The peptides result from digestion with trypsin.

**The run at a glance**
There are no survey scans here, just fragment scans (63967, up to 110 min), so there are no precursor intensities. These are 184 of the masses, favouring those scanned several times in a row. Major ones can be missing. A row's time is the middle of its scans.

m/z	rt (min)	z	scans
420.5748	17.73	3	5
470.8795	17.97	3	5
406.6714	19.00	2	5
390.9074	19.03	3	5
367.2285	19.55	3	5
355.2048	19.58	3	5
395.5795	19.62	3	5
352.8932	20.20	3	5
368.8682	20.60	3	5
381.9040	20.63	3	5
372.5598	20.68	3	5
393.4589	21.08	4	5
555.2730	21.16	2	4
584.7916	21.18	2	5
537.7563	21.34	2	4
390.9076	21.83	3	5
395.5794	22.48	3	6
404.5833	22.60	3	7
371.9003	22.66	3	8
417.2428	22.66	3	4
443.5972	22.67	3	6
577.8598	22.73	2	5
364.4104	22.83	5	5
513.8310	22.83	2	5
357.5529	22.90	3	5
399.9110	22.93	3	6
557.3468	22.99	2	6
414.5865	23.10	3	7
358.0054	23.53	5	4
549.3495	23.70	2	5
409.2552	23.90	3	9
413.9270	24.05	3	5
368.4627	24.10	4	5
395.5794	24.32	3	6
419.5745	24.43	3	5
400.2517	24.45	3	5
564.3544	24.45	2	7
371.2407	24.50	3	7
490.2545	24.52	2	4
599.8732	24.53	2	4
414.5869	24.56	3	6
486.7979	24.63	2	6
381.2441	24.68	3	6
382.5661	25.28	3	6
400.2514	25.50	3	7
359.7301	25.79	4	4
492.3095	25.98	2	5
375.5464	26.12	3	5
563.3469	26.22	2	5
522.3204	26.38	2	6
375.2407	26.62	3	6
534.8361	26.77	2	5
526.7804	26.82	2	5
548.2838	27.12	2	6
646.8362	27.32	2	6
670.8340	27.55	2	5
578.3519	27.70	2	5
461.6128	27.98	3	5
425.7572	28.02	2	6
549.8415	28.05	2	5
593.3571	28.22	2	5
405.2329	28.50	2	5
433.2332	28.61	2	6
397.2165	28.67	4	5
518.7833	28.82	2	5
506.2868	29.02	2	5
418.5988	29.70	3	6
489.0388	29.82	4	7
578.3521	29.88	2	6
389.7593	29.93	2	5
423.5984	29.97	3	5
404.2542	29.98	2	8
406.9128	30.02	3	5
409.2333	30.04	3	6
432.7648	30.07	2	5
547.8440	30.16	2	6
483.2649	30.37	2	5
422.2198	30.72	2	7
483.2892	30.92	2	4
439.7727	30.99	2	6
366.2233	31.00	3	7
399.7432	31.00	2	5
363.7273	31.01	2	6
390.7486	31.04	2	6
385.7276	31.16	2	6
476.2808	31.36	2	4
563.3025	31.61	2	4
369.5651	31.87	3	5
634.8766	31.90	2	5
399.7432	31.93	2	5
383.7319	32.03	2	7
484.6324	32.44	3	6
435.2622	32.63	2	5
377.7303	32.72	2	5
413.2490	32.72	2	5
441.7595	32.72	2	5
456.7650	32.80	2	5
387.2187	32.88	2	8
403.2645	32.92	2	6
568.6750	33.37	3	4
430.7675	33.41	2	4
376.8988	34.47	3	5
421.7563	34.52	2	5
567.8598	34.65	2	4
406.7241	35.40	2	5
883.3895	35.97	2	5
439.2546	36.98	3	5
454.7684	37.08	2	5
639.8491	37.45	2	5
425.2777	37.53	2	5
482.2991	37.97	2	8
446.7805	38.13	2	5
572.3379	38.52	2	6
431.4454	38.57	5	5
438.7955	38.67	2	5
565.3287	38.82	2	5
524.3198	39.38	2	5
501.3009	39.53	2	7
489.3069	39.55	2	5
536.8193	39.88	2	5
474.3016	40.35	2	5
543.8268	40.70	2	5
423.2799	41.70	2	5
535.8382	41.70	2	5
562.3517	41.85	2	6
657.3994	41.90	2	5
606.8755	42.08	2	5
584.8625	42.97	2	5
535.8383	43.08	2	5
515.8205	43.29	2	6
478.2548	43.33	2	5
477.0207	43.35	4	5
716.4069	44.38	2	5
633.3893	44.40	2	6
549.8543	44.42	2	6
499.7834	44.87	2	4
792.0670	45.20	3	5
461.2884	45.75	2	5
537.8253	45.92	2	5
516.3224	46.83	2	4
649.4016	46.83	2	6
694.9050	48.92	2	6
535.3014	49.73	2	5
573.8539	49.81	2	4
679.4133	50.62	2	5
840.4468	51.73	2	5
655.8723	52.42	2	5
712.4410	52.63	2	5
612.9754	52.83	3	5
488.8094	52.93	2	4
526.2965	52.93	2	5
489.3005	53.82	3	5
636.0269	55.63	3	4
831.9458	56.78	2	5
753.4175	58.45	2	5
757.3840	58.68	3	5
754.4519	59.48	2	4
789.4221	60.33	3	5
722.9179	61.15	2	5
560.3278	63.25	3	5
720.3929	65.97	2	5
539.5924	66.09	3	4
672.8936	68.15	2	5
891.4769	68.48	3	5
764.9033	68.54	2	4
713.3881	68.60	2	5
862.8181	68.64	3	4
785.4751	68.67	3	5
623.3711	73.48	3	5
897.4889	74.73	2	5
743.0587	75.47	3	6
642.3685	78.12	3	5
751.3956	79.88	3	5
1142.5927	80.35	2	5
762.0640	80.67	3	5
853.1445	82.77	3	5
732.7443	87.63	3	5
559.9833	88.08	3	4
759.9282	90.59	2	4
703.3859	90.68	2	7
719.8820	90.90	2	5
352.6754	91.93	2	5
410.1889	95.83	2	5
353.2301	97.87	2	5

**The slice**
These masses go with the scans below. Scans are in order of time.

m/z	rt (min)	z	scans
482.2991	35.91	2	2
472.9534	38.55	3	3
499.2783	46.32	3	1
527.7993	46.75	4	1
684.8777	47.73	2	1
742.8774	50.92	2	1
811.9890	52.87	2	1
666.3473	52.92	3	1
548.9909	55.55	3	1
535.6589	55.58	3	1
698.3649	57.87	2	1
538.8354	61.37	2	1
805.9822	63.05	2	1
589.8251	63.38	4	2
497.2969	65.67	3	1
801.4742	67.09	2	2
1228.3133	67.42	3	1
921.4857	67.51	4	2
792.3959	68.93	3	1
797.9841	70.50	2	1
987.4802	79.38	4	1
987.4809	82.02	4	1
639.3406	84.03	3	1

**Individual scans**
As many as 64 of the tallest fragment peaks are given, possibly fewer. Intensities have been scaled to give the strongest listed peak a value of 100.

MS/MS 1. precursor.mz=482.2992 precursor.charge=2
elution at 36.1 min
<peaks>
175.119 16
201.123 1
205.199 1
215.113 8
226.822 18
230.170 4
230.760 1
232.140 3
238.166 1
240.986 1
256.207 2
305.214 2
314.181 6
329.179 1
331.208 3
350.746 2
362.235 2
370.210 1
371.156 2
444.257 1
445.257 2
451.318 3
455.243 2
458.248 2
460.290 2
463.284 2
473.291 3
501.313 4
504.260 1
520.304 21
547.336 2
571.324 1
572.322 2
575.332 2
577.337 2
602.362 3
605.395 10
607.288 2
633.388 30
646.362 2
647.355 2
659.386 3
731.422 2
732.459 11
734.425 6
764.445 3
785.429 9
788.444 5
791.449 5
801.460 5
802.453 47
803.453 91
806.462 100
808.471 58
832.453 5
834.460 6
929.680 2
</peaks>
Matched peaks: 175.119 = y(1) +R, 232.140 = y(2) +G, 331.208 = y(3) +V, 501.313 = y(5) +GI, 602.362 = y(6) +T, 362.235 = b(1) +[+304.2071]-G, 463.284 = b(2) +T, 520.304 = b(3) +G, 633.388 = b(4) +I, 732.459 = b(5) +V, 215.113 = y(2)-NH3, 314.181 = y(3)-NH3, 605.395 = a(4), 473.291 = parent-H2O²⁺, 305.214 = cleaved tag
Proposed sequence: [+304.2071]-GTGIVGR (0.85)

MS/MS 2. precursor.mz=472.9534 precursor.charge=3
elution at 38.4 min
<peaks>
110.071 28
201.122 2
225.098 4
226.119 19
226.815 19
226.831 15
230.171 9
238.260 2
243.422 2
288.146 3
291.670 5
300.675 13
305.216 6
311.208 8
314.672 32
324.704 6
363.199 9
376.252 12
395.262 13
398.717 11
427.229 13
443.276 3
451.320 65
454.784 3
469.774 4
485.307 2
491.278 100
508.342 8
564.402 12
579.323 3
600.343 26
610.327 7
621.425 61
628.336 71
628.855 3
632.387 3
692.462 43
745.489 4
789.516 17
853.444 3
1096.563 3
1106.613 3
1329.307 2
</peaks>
Matched peaks: 451.320 = y(1) +K[+304.2071], 564.402 = y(2) +I, 621.425 = y(3) +G, 692.462 = y(4) +A, 789.516 = y(5) +P, 395.262 = y(5)²⁺, 376.252 = b(1) +[+304.2071]-A, 491.278 = b(2) +D, 628.336 = b(3) +H, 314.672 = b(3)²⁺, 363.199 = b(4)²⁺ +P, 398.717 = b(5)²⁺ +A, 853.444 = b(6) +G, 427.229 = b(6)²⁺, 610.327 = b(3)-H2O, 600.343 = a(3), 226.119 = internal PAG, 110.071 = imm(H), 305.216 = cleaved tag
Proposed sequence: [+304.2071]-ADHPAGIK[+304.2071] (0.99)

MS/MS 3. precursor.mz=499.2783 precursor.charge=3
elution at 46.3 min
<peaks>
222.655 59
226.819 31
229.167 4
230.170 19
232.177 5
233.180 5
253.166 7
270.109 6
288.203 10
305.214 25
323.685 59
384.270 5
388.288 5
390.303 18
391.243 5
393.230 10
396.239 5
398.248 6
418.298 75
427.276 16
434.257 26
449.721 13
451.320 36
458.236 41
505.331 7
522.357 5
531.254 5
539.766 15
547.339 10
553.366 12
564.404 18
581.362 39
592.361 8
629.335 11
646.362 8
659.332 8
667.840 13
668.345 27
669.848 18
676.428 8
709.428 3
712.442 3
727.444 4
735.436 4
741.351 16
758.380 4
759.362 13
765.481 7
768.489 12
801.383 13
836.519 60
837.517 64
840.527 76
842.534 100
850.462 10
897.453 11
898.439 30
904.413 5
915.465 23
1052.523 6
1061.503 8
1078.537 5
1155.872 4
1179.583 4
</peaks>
Matched peaks: 222.655 = y(3)²⁺ +IRR, 646.362 = y(5) +SD, 323.685 = y(5)²⁺, 915.465 = y(8) +PGD, 458.236 = y(8)²⁺, 539.766 = y(9)²⁺ +Y, 418.298 = b(1) +[+304.2071]-L, 581.362 = b(2) +Y, 735.436 = b(4) +PG, 850.462 = b(5) +D, 1052.523 = b(7) +SD, 427.276 = y(3)-NH3, 629.335 = y(5)-NH3, 801.383 = y(7)-NH3, 897.453 = y(8)-H2O, 898.439 = y(8)-NH3, 449.721 = y(8)-NH3²⁺, 1061.503 = y(9)-NH3, 531.254 = y(9)-NH3²⁺, 390.303 = a(1), 553.366 = a(2), 270.109 = internal PGD, 305.214 = cleaved tag
Proposed sequence: [+304.2071]-LYPGDSDIRR (0.99)

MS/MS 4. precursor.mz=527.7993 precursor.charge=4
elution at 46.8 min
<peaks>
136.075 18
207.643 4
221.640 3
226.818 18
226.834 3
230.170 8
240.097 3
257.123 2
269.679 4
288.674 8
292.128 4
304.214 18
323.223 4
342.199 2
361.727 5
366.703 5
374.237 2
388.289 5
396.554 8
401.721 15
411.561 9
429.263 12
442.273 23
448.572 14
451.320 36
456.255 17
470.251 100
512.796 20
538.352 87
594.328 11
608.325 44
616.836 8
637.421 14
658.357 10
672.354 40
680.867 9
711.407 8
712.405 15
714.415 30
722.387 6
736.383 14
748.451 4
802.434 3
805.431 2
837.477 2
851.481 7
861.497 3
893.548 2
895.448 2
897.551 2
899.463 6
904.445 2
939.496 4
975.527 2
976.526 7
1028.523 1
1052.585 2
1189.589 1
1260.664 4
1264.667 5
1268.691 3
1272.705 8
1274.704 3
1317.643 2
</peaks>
Matched peaks: 451.320 = y(1) +K[+304.2071], 538.352 = y(2) +S, 269.679 = y(2)²⁺, 637.421 = y(3) +V, 288.674 = b(2)²⁺ +[+304.2071]-RD, 802.434 = b(4) +PE, 401.721 = b(4)²⁺, 939.496 = b(5) +H, 470.251 = b(5)²⁺, 1052.585 = b(6) +I, 608.325 = b(7)²⁺ +Y, 672.354 = b(8)²⁺ +Q, 448.572 = b(8)³⁺, 736.383 = b(9)²⁺ +Q, 748.451 = y(4)-NH3, 374.237 = y(4)-H2O²⁺, 257.123 = internal QQ, 292.128 = internal YQ, 136.075 = imm(Y)
Proposed sequence: [+304.2071]-RDPEHIYQQVSK[+304.2071] (0.99)

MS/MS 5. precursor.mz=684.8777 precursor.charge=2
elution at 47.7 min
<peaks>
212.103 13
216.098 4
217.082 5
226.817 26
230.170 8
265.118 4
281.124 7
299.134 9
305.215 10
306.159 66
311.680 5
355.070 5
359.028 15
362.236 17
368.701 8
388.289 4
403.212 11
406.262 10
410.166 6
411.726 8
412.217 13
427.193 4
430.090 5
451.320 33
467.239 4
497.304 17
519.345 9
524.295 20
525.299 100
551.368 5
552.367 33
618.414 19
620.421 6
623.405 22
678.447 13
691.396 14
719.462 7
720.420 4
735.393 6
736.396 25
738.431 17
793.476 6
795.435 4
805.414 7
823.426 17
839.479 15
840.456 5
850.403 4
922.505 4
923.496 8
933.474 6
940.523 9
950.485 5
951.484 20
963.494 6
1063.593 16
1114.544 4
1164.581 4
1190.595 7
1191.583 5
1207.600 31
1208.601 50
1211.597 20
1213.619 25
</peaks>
Matched peaks: 306.159 = y(2) +MR, 850.403 = y(7), 963.494 = y(8) +I, 406.262 = b(1) +[+304.2071]-T, 519.345 = b(2) +I, 618.414 = b(3) +V, 719.462 = b(4) +T, 1063.593 = b(7) +QTD, 305.215 = cleaved tag
Proposed sequence: [+304.2071]-TIVTQTDMR (0.98)
Probably mixed in: [+304.2071]-GYPNSQYTTDATK[+304.2071] [z=3] - 451.320 = y(1), 525.299 = b(2), 552.367 = y(2), 623.405 = y(3), 736.396 = b(4), 738.431 = y(4), 823.426 = b(5), 839.479 = y(5), 940.523 = y(6), 951.484 = b(6), 1114.544 = b(7)

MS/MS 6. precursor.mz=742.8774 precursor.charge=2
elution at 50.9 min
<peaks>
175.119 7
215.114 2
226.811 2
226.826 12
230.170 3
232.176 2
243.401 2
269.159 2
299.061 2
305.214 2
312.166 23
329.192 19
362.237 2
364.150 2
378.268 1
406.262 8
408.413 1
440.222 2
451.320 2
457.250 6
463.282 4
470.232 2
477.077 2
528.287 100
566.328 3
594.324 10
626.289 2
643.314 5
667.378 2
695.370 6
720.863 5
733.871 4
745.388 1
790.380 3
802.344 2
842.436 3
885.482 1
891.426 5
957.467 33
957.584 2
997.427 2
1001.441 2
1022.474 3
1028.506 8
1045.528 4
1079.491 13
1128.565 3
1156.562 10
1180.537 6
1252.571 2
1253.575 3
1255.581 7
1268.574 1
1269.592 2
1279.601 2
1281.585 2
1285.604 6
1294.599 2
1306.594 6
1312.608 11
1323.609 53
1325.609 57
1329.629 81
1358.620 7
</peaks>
Matched peaks: 175.119 = y(1) +R, 329.192 = y(3) +PG, 457.250 = y(4) +Q, 528.287 = y(5) +A, 643.314 = y(6) +D, 790.380 = y(7) +F, 891.426 = y(8) +T, 1022.474 = y(9) +M, 1079.491 = y(10) +G, 406.262 = b(1) +[+304.2071]-T, 463.282 = b(2) +G, 594.324 = b(3) +M, 695.370 = b(4) +T, 842.436 = b(5) +F, 957.467 = b(6) +D, 1028.506 = b(7) +A, 1156.562 = b(8) +Q, 215.114 = y(2)-NH3, 312.166 = y(3)-NH3, 440.222 = y(4)-NH3, 626.289 = y(6)-NH3, 378.268 = a(1), 566.328 = a(3), 667.378 = a(4), 1128.565 = a(8), 733.871 = parent-H2O²⁺, 364.150 = internal TFD, 305.214 = cleaved tag
Proposed sequence: [+304.2071]-TGMTFDAQPGR (0.99)

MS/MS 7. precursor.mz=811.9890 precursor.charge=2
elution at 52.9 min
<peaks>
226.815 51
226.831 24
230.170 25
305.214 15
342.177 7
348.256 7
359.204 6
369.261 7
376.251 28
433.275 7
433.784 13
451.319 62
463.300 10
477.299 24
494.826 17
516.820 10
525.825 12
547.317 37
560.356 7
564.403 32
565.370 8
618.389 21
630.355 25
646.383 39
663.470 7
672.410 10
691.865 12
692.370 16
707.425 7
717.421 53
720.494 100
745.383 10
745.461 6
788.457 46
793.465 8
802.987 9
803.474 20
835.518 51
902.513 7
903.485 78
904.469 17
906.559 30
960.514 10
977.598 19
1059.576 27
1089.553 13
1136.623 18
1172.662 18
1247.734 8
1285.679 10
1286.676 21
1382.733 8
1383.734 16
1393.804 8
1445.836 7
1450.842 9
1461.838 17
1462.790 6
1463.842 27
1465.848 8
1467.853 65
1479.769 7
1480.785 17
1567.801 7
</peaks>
Matched peaks: 451.319 = y(1) +K[+304.2071], 564.403 = y(2) +I, 663.470 = y(3) +V, 720.494 = y(4) +G, 835.518 = y(5) +D, 906.559 = y(6) +A, 977.598 = y(7) +A, 1247.734 = y(10) +GNV, 376.251 = b(1) +[+304.2071]-A, 433.275 = b(2) +G, 547.317 = b(3) +N, 646.383 = b(4) +V, 717.421 = b(5) +A, 788.457 = b(6) +A, 903.485 = b(7) +D, 960.514 = b(8) +G, 1059.576 = b(9) +V, 1172.662 = b(10) +I, 348.256 = a(1), 618.389 = a(4), 802.987 = parent-H2O²⁺, 803.474 = parent-NH3²⁺, 342.177 = internal GNVA, 305.214 = cleaved tag
Proposed sequence: [+304.2071]-AGNVAADGVIK[+304.2071] (0.99)

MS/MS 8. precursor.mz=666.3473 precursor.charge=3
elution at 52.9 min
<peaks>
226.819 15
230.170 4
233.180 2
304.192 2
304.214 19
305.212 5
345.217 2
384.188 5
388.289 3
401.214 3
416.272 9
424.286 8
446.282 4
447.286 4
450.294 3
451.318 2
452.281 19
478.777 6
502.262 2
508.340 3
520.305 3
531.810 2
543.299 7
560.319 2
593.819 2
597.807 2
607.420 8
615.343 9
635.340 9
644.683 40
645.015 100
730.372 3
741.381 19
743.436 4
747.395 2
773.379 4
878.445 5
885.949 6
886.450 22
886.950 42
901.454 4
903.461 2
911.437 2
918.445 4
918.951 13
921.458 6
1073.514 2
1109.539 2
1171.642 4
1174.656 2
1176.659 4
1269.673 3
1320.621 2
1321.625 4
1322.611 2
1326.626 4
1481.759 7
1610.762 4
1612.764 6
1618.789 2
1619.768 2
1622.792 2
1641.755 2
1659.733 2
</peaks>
Matched peaks: 607.420 = y(2) +K[+304.2071]R, 304.214 = y(2)²⁺, 478.777 = y(5)²⁺ +AYD, 543.299 = y(6)²⁺ +E, 593.819 = y(7)²⁺ +T, 773.379 = y(10)²⁺ +PDM[+15.9949], 452.281 = b(1) +[+304.2071]-F, 1269.673 = y(8)-CH4SO, 1481.759 = y(10)-CH4SO, 741.381 = y(10)-CH4SO²⁺, 747.395 = b(4)-CH4SO, 424.286 = a(1), 645.015 = parent-CH4SO³⁺, 305.212 = cleaved tag
Proposed sequence: [+304.2071]-FPDM[+15.9949]TEAYDK[+304.2071]R (0.95)

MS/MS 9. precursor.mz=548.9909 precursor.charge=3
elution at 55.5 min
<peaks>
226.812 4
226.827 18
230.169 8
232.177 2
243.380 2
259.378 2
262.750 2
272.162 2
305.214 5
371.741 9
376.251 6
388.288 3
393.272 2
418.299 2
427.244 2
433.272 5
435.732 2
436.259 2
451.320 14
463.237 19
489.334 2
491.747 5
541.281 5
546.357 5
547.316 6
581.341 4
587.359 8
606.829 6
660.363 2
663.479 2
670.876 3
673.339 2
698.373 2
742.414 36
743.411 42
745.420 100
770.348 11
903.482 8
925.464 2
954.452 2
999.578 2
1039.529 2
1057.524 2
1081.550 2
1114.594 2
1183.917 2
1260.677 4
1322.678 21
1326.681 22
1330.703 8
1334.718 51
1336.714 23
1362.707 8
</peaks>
Matched peaks: 451.320 = y(1) +K[+304.2071], 663.479 = y(3) +VI, 999.578 = y(7), 376.251 = b(1) +[+304.2071]-A, 433.272 = b(2) +G, 547.316 = b(3) +N, 925.464 = b(7), 1081.550 = b(9) +GV, 305.214 = cleaved tag
Proposed sequence: [+304.2071]-AGNVAADGVIK[+304.2071] and a sodium ion in place of a proton (+21.982 Da), position not fixed by the fragments (0.40)

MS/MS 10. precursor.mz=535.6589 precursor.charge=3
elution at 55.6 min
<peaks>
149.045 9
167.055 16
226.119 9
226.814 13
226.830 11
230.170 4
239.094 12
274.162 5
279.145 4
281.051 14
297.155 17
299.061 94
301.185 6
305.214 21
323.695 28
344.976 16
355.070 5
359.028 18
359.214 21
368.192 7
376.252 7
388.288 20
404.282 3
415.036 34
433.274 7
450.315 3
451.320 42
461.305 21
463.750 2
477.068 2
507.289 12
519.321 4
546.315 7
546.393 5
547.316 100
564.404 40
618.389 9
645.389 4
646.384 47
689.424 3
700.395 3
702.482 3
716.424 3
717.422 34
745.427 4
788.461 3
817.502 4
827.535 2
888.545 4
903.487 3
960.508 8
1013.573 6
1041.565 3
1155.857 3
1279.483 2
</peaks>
Matched peaks: no assignments
Proposed sequence: unknown

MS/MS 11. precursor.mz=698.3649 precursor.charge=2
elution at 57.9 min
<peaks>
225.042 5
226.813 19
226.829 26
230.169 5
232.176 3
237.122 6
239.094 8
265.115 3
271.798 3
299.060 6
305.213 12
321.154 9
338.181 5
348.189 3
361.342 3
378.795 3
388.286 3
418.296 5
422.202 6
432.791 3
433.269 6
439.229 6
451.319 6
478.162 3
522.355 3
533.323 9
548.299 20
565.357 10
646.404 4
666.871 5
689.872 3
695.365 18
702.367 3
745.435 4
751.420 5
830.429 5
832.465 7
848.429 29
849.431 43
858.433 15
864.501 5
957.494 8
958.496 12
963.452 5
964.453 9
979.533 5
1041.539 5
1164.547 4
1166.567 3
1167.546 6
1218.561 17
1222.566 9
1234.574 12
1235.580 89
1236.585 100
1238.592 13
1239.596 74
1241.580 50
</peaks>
Matched peaks: 338.181 = y(2) +YR, 439.229 = y(3) +T, 848.429 = y(6) +FYV, 963.452 = y(7) +D, 433.269 = b(1) +[+304.2071]-Q, 548.299 = b(2) +D, 695.365 = b(3) +F, 858.433 = b(4) +Y, 957.494 = b(5) +V, 321.154 = y(2)-NH3, 422.202 = y(3)-NH3, 830.429 = y(6)-H2O, 305.213 = cleaved tag
Proposed sequence: [+304.2071]-QDFYVTYR (0.99)

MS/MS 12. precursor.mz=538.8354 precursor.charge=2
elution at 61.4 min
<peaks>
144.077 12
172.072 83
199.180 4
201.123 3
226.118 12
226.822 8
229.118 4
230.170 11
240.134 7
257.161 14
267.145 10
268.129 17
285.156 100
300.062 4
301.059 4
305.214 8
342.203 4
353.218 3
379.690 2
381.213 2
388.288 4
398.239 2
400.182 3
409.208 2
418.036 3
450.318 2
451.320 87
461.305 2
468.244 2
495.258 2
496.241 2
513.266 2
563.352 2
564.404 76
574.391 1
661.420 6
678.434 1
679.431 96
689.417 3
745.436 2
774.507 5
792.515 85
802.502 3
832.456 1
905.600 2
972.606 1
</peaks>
Matched peaks: 451.320 = y(1) +K[+304.2071], 564.404 = y(2) +L, 679.431 = y(3) +D, 792.515 = y(4) +I, 905.600 = y(5) +I, 172.072 = b(2) +NG, 285.156 = b(3) +I, 398.239 = b(4) +I, 513.266 = b(5) +D, 661.420 = y(3)-H2O, 774.507 = y(4)-H2O, 267.145 = b(3)-H2O, 268.129 = b(3)-NH3, 381.213 = b(4)-NH3, 495.258 = b(5)-H2O, 496.241 = b(5)-NH3, 144.077 = a(2), 257.161 = a(3), 201.123 = internal ID-CO, 229.118 = internal ID, 342.203 = internal IID, 305.214 = cleaved tag
Proposed sequence: NGIIDLK[+304.2071] (0.98)

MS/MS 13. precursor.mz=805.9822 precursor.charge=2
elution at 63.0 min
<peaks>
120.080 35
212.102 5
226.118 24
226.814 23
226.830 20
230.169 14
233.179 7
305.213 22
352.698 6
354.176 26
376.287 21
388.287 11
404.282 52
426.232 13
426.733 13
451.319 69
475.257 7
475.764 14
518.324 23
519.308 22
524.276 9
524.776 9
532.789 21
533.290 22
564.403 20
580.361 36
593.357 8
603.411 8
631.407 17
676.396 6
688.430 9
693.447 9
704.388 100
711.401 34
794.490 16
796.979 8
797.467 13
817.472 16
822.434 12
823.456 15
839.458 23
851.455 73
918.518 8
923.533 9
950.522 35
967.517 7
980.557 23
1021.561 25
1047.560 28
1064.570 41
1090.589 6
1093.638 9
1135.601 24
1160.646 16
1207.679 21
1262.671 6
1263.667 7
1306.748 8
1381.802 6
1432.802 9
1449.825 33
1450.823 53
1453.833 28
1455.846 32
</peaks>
Matched peaks: 451.319 = y(1) +K[+304.2071], 564.403 = y(2) +I, 693.447 = y(3) +E, 794.490 = y(4) +T, 923.533 = y(5) +E, 980.557 = y(6) +G, 1093.638 = y(7) +L, 1207.679 = y(8) +N, 404.282 = b(1) +[+304.2071]-V, 518.324 = b(2) +N, 631.407 = b(3) +L, 688.430 = b(4) +G, 817.472 = b(5) +E, 918.518 = b(6) +T, 1047.560 = b(7) +E, 1160.646 = b(8) +I, 376.287 = a(1), 603.411 = a(3), 796.979 = parent-H2O²⁺, 797.467 = parent-NH3²⁺, 305.213 = cleaved tag
Proposed sequence: [+304.2071]-VNLGETEIK[+304.2071] (0.99)
Probably mixed in: [+304.2071]-VDGQFVANPTPQQM[+15.9949]EK[+304.2071] [z=3] - 519.308 = b(2), 580.361 = y(2), 704.388 = b(4), 851.455 = b(5), 950.522 = b(6), 1021.561 = b(7), 1135.601 = b(8)

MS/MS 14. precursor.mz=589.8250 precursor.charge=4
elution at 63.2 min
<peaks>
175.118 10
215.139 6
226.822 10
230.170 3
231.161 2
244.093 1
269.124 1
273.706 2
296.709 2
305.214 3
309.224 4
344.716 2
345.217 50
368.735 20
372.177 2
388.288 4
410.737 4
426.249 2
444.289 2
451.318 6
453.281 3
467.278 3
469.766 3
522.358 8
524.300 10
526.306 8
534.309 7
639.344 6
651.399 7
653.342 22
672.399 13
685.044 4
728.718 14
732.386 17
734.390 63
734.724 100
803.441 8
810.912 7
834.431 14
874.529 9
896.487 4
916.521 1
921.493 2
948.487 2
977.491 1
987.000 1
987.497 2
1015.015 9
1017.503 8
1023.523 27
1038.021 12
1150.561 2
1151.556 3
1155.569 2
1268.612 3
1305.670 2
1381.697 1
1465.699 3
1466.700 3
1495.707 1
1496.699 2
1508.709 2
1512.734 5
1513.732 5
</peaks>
Matched peaks: 175.118 = y(1) +R, 368.735 = y(3)²⁺ +K[+304.2071]E, 426.249 = y(4)²⁺ +D, 469.766 = y(5)²⁺ +S, 526.306 = y(6)²⁺ +L, 834.431 = y(11)²⁺, 948.487 = y(13)²⁺ +LD, 231.161 = b(1)²⁺ +[+304.2071]-R, 345.217 = b(3)²⁺ +LD, 410.737 = b(4)²⁺ +M, 467.278 = b(5)²⁺ +L, 524.300 = b(6)²⁺ +N, 1305.670 = b(8) +EE, 653.342 = b(8)²⁺, 810.912 = b(11)²⁺ +LSD, 685.044 = b(12)³⁺ +K[+304.2071], 921.493 = y(5)-NH3, 672.399 = b(3)-NH3, 803.441 = b(4)-NH3, 916.521 = b(5)-NH3, 372.177 = internal EEL, 305.214 = cleaved tag
Proposed sequence: [+304.2071]-RLDMLNEELSDK[+304.2071]ER (0.99)

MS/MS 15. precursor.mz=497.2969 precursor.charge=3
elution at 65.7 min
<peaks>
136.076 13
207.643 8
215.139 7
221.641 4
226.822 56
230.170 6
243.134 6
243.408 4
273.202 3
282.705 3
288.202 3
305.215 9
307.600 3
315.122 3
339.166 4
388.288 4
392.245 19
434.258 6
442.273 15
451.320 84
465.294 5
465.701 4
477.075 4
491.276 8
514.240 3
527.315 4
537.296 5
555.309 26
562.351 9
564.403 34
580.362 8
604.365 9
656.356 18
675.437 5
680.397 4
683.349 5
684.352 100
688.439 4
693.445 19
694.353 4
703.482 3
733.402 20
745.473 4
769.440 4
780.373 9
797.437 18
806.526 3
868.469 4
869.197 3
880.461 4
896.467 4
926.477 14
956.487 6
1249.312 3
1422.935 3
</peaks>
Matched peaks: 451.320 = y(1) +K[+304.2071], 564.403 = y(2) +L, 282.705 = y(2)²⁺, 693.445 = y(3) +E, 806.526 = y(4) +I, 392.245 = b(1) +[+304.2071]-S, 555.309 = b(2) +Y, 684.352 = b(3) +E, 797.437 = b(4) +I, 926.477 = b(5) +E, 675.437 = y(3)-H2O, 537.296 = b(2)-H2O, 527.315 = a(2), 656.356 = a(3), 769.440 = a(4), 215.139 = internal EI-CO, 243.134 = internal EI, 136.076 = imm(Y), 305.215 = cleaved tag
Proposed sequence: [+304.2071]-SYEIELK[+304.2071] (0.99)

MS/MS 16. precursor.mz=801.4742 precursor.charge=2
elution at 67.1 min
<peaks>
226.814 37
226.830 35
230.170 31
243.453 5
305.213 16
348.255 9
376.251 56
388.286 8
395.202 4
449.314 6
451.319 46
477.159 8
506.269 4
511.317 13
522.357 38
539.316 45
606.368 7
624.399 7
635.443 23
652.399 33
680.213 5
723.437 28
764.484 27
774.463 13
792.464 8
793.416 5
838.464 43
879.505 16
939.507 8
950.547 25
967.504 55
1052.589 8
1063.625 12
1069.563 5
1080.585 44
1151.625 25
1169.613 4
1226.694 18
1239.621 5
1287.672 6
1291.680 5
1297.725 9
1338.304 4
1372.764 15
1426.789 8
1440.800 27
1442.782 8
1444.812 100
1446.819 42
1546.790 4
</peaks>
Matched peaks: 451.319 = y(1) +K[+304.2071], 522.357 = y(2) +A, 635.443 = y(3) +I, 764.484 = y(4) +E, 879.505 = y(5) +D, 950.547 = y(6) +A, 1063.625 = y(7) +L, 1226.694 = y(8) +Y, 376.251 = b(1) +[+304.2071]-A, 539.316 = b(2) +Y, 652.399 = b(3) +L, 723.437 = b(4) +A, 838.464 = b(5) +D, 967.504 = b(6) +E, 1080.585 = b(7) +I, 1151.625 = b(8) +A, 348.255 = a(1), 511.317 = a(2), 624.399 = a(3), 939.507 = a(6), 1052.589 = a(7), 792.464 = parent-H2O²⁺, 305.213 = cleaved tag
Proposed sequence: [+304.2071]-AYLADEIAK[+304.2071] (0.99)

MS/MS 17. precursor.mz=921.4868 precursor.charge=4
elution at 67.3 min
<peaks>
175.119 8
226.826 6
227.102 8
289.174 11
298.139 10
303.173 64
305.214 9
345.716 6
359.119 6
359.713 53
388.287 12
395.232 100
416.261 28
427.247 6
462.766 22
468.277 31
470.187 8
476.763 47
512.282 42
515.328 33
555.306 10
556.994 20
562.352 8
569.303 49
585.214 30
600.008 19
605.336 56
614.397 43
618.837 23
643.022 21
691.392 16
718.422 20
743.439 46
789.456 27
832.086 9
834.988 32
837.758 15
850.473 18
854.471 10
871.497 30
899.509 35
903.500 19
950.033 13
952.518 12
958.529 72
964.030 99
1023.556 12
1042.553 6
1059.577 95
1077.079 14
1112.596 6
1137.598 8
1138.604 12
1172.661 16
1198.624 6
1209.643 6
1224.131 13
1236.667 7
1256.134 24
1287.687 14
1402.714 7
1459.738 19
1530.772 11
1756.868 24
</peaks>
Matched peaks: 175.119 = y(1) +R, 416.261 = y(4) +LGA, 515.328 = y(5) +V, 614.397 = y(6) +V, 743.439 = y(7) +E, 871.497 = y(8) +Q, 958.529 = y(9) +S, 1059.577 = y(10) +T, 1172.661 = y(11) +I, 1287.687 = y(12) +D, 1402.714 = y(13) +D, 1459.738 = y(14) +G, 1530.772 = y(15) +A, 1756.868 = y(17) +PE, 1224.131 = y(20)²⁺ +K[+304.2071]EE, 468.277 = b(1) +[+304.2071]-Y, 605.336 = b(2) +H, 718.422 = b(3) +L, 359.713 = b(3)²⁺, 789.456 = b(4) +A, 395.232 = b(4)²⁺, 952.518 = b(5) +Y, 476.763 = b(5)²⁺, 1023.556 = b(6) +A, 512.282 = b(6)²⁺, 1137.598 = b(7) +N, 569.303 = b(7)²⁺, 1236.667 = b(8) +V, 618.837 = b(8)²⁺, 834.988 = b(9)²⁺ +K[+304.2071], 556.994 = b(9)³⁺, 899.509 = b(10)²⁺ +E, 600.008 = b(10)³⁺, 964.030 = b(11)²⁺ +E, 643.022 = b(11)³⁺, 1077.079 = b(13)²⁺ +PE, 1112.596 = b(14)²⁺ +A, 1198.624 = b(16)²⁺ +GD, 1256.134 = b(17)²⁺ +D, 837.758 = b(17)³⁺, 854.471 = y(8)-NH3, 427.247 = y(8)-H2O²⁺, 1042.553 = y(10)-NH3, 227.102 = internal EP, 298.139 = internal PEA, 359.119 = internal AGDD, 470.187 = internal PEAGD, 562.352 = internal K[+304.2071]E, 585.214 = internal PEAGDD, 691.392 = internal K[+304.2071]EE, 305.214 = cleaved tag
Proposed sequence: [+304.2071]-YHLAYANVK[+304.2071]EEPEAGDDITSQEVVLGAR (0.99)

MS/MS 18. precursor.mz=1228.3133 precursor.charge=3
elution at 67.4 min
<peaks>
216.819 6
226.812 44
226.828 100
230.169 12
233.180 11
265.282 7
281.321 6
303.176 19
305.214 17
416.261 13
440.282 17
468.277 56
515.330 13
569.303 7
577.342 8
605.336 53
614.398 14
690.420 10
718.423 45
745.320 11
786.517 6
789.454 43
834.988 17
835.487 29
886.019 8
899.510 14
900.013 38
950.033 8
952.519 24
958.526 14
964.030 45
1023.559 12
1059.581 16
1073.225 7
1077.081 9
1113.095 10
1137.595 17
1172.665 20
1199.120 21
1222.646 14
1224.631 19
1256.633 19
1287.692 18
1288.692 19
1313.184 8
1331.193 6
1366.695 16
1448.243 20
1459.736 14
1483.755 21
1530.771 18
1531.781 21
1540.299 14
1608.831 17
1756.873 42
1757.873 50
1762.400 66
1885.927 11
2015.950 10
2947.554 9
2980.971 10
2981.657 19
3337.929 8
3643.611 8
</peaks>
The same neutral mass as scan 17, in a different charge state and at about the same time. Shared peaks include that scan's y(6), y(9), y(10), y(11), y(12), y(14), y(15) and y(17).
Matched peaks: 303.176 = y(3) +GAR, 416.261 = y(4) +L, 515.330 = y(5) +V, 614.398 = y(6) +V, 958.526 = y(9) +SQE, 1059.581 = y(10) +T, 1172.665 = y(11) +I, 1287.692 = y(12) +D, 1459.736 = y(14) +GD, 1530.771 = y(15) +A, 1756.873 = y(17) +PE, 1885.927 = y(18) +E, 468.277 = b(1) +[+304.2071]-Y, 605.336 = b(2) +H, 718.423 = b(3) +L, 789.454 = b(4) +A, 952.519 = b(5) +Y, 1023.559 = b(6) +A, 1137.595 = b(7) +N, 569.303 = b(7)²⁺, 834.988 = b(9)²⁺ +VK[+304.2071], 899.510 = b(10)²⁺ +E, 964.030 = b(11)²⁺ +E, 1077.081 = b(13)²⁺ +PE, 440.282 = a(1), 577.342 = a(2), 690.420 = a(3), 1222.646 = parent-NH3³⁺, 305.214 = cleaved tag, 835.487 = b(9)²⁺ 13C, 1288.692 = y(12) 13C, 1531.781 = y(15) 13C, 1757.873 = y(17) 13C
Proposed sequence: [+304.2071]-YHLAYANVK[+304.2071]EEPEAGDDITSQEVVLGAR (0.99)

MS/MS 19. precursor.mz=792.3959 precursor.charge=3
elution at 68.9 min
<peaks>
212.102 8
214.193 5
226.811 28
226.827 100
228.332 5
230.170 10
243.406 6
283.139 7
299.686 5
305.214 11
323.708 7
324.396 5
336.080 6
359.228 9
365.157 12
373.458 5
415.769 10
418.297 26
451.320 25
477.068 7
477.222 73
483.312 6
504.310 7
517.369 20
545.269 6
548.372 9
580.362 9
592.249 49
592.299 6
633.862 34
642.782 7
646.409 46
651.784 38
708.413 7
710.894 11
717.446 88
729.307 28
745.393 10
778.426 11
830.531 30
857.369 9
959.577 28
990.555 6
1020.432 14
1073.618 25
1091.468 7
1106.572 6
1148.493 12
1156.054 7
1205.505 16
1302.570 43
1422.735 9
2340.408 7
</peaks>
Matched peaks: 592.249 = y(5), 729.307 = y(6) +H, 365.157 = y(6)²⁺, 857.369 = y(7) +Q, 1020.432 = y(8) +Y, 1091.468 = y(9) +A, 1148.493 = y(10) +G, 1205.505 = y(11) +G, 1302.570 = y(12) +P, 651.784 = y(12)²⁺, 418.297 = b(1) +[+304.2071]-I, 517.369 = b(2) +V, 646.409 = b(3) +E, 717.446 = b(4) +A, 830.531 = b(5) +L, 959.577 = b(6) +E, 1073.618 = b(7) +N, 642.782 = y(12)-H2O²⁺, 212.102 = internal NP, 283.139 = internal PGGA, 305.214 = cleaved tag
Proposed sequence: [+304.2071]-IVEALENPGGAYQHNGMDR (0.99)

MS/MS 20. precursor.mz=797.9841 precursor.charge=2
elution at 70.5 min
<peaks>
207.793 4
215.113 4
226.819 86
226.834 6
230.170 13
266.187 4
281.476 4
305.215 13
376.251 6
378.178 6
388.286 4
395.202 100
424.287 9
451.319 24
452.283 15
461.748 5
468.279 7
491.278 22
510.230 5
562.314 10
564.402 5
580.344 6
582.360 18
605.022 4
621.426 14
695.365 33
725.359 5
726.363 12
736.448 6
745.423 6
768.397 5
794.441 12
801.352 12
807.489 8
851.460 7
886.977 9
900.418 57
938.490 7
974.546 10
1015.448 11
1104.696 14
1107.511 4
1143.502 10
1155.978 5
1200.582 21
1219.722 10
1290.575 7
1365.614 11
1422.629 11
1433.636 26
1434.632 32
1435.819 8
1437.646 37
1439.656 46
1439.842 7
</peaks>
Matched peaks: 451.319 = y(1) +K[+304.2071], 564.402 = y(2) +L, 621.426 = y(3) +G, 736.448 = y(4) +D, 807.489 = y(5) +A, 1104.696 = y(8) +ALL, 1219.722 = y(9) +N[+0.9840], 376.251 = b(1) +[+304.2071]-A, 491.278 = b(2) +N[+0.9840], 562.314 = b(3) +A, 974.546 = b(7), 305.215 = cleaved tag
Proposed sequence: [+304.2071]-AN[+0.9840]ALLADGLK[+304.2071] (0.99)

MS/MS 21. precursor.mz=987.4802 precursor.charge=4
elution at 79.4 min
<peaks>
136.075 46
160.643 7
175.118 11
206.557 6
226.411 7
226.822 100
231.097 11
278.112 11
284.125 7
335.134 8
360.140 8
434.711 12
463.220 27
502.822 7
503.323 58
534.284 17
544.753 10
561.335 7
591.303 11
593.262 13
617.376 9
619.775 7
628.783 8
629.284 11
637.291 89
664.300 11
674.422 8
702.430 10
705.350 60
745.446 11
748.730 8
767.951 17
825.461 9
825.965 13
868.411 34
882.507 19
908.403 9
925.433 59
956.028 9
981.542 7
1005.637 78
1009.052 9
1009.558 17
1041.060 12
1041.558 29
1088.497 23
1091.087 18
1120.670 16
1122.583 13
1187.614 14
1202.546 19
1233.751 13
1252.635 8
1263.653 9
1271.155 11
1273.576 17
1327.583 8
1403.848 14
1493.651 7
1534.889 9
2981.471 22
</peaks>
Matched peaks: 175.118 = y(1) +R, 1005.637 = y(6), 503.323 = y(6)²⁺, 1120.670 = y(7) +D, 1233.751 = y(8) +L, 617.376 = y(8)²⁺, 1403.848 = y(10) +GI, 702.430 = y(10)²⁺, 1534.889 = y(11) +M, 767.951 = y(11)²⁺, 825.461 = y(12)²⁺ +D, 1041.060 = y(16)²⁺, 1122.583 = y(17)²⁺ +Y, 748.730 = y(17)³⁺, 534.284 = b(3) +[+304.2071]-GGD, 591.303 = b(4) +G, 705.350 = b(5) +N, 868.411 = b(6) +Y, 925.433 = b(7) +G, 1088.497 = b(8) +Y, 1202.546 = b(9) +N, 1273.576 = b(10) +A, 1009.052 = y(16)-CH4SO²⁺, 908.403 = b(7)-NH3, 1327.583 = b(11)-NH3, 231.097 = internal TE, 278.112 = internal NY, 335.134 = internal GNY, 360.140 = internal TEE, 136.075 = imm(Y), 825.965 = y(12)²⁺ 13C, 1009.558 = y(16)-CH4SO²⁺ 13C, 1041.558 = y(16)²⁺ 13C
Proposed sequence: [+304.2071]-GGDGNYGYNAATEEYGNM[+15.9949]IDMGILDPTK[+304.2071]VTR (0.99)

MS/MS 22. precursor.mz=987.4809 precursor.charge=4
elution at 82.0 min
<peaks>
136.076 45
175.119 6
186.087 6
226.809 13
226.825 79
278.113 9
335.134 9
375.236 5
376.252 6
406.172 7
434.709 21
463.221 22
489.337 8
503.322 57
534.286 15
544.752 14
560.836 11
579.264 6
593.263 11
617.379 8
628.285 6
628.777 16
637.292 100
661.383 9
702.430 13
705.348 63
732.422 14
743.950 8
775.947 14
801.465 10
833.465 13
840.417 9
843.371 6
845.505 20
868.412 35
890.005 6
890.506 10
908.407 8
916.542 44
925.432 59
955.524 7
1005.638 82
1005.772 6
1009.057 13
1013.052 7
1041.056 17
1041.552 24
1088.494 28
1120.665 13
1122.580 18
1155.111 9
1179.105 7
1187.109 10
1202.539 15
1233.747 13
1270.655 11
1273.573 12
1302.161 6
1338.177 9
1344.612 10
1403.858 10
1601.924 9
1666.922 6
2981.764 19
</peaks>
Same precursor as scan 21, but 3 min later. A modification may sit on another residue here, which would move the fragments between the two sites. The peaks in common include that scan's y(6)²⁺, y(7), y(8), y(8)²⁺, y(10), y(10)²⁺, y(16)²⁺ and y(17)²⁺.
Matched peaks: 175.119 = y(1) +R, 375.236 = y(3) +VT, 1005.638 = y(6) +PTK[+304.2071], 503.322 = y(6)²⁺, 1120.665 = y(7) +D, 560.836 = y(7)²⁺, 1233.747 = y(8) +L, 617.379 = y(8)²⁺, 1403.858 = y(10) +GI, 702.430 = y(10)²⁺, 775.947 = y(11)²⁺ +M[+15.9949], 833.465 = y(12)²⁺ +D, 890.005 = y(13)²⁺ +I, 955.524 = y(14)²⁺ +M, 1041.056 = y(16)²⁺ +GN, 1122.580 = y(17)²⁺ +Y, 1187.109 = y(18)²⁺ +E, 1302.161 = y(20)²⁺ +TE, 534.286 = b(3) +[+304.2071]-GGD, 705.348 = b(5) +GN, 868.412 = b(6) +Y, 925.432 = b(7) +G, 1088.494 = b(8) +Y, 1202.539 = b(9) +N, 1273.573 = b(10) +A, 1344.612 = b(11) +A, 743.950 = y(11)-CH4SO²⁺, 1601.924 = y(12)-CH4SO, 801.465 = y(12)-CH4SO²⁺, 1009.057 = y(16)-CH4SO²⁺, 1155.111 = y(18)-CH4SO²⁺, 908.407 = b(7)-NH3, 840.417 = a(6), 186.087 = internal NA, 278.113 = internal NY, 335.134 = internal GNY, 406.172 = internal GYNA, 136.076 = imm(Y), 890.506 = y(13)²⁺ 13C, 1041.552 = y(16)²⁺ 13C
Proposed sequence: [+304.2071]-GGDGNYGYNAATEEYGNMIDM[+15.9949]GILDPTK[+304.2071]VTR (0.99)

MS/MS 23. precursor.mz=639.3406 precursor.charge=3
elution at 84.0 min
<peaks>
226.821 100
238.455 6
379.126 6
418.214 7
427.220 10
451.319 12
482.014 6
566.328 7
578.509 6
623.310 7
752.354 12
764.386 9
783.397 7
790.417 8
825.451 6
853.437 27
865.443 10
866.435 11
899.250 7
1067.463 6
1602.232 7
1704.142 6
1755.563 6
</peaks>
Matched peaks: 623.310 = y(5), 752.354 = y(6) +E, 865.443 = y(7) +L, 566.328 = b(2) +[+304.2071]-NF, 853.437 = b(5) +DTA, 764.386 = b(4)-H2O
Proposed sequence: [+304.2071]-NFDTAVVLEGIYDR (0.90)

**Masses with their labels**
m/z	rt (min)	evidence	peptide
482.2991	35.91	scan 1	[+304.2071]-GTGIVGR
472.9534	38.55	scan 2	[+304.2071]-ADHPAGIK[+304.2071]
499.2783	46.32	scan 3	[+304.2071]-LYPGDSDIRR
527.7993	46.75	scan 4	[+304.2071]-RDPEHIYQQVSK[+304.2071]
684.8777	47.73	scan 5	[+304.2071]-TIVTQTDMR
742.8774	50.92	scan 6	[+304.2071]-TGMTFDAQPGR
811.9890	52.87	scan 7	[+304.2071]-AGNVAADGVIK[+304.2071]
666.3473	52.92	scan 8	[+304.2071]-FPDM[+15.9949]TEAYDK[+304.2071]R
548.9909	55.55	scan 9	[+304.2071]-AGNVAADGVIK[+304.2071], carrying a sodium ion in place of a proton (+21.982 Da) at an undetermined site (only a guess)
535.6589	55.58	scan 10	unassigned
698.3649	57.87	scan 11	[+304.2071]-QDFYVTYR
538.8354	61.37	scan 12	NGIIDLK[+304.2071]
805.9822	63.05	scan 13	[+304.2071]-VNLGETEIK[+304.2071]
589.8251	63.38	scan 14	[+304.2071]-RLDMLNEELSDK[+304.2071]ER
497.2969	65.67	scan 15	[+304.2071]-SYEIELK[+304.2071]
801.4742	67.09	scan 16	[+304.2071]-AYLADEIAK[+304.2071]
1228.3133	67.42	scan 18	[+304.2071]-YHLAYANVK[+304.2071]EEPEAGDDITSQEVVLGAR
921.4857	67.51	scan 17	[+304.2071]-YHLAYANVK[+304.2071]EEPEAGDDITSQEVVLGAR
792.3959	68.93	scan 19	[+304.2071]-IVEALENPGGAYQHNGMDR
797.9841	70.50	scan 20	[+304.2071]-AN[+0.9840]ALLADGLK[+304.2071]
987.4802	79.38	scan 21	[+304.2071]-GGDGNYGYNAATEEYGNM[+15.9949]IDMGILDPTK[+304.2071]VTR
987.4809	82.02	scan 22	[+304.2071]-GGDGNYGYNAATEEYGNMIDM[+15.9949]GILDPTK[+304.2071]VTR
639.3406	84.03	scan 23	[+304.2071]-NFDTAVVLEGIYDR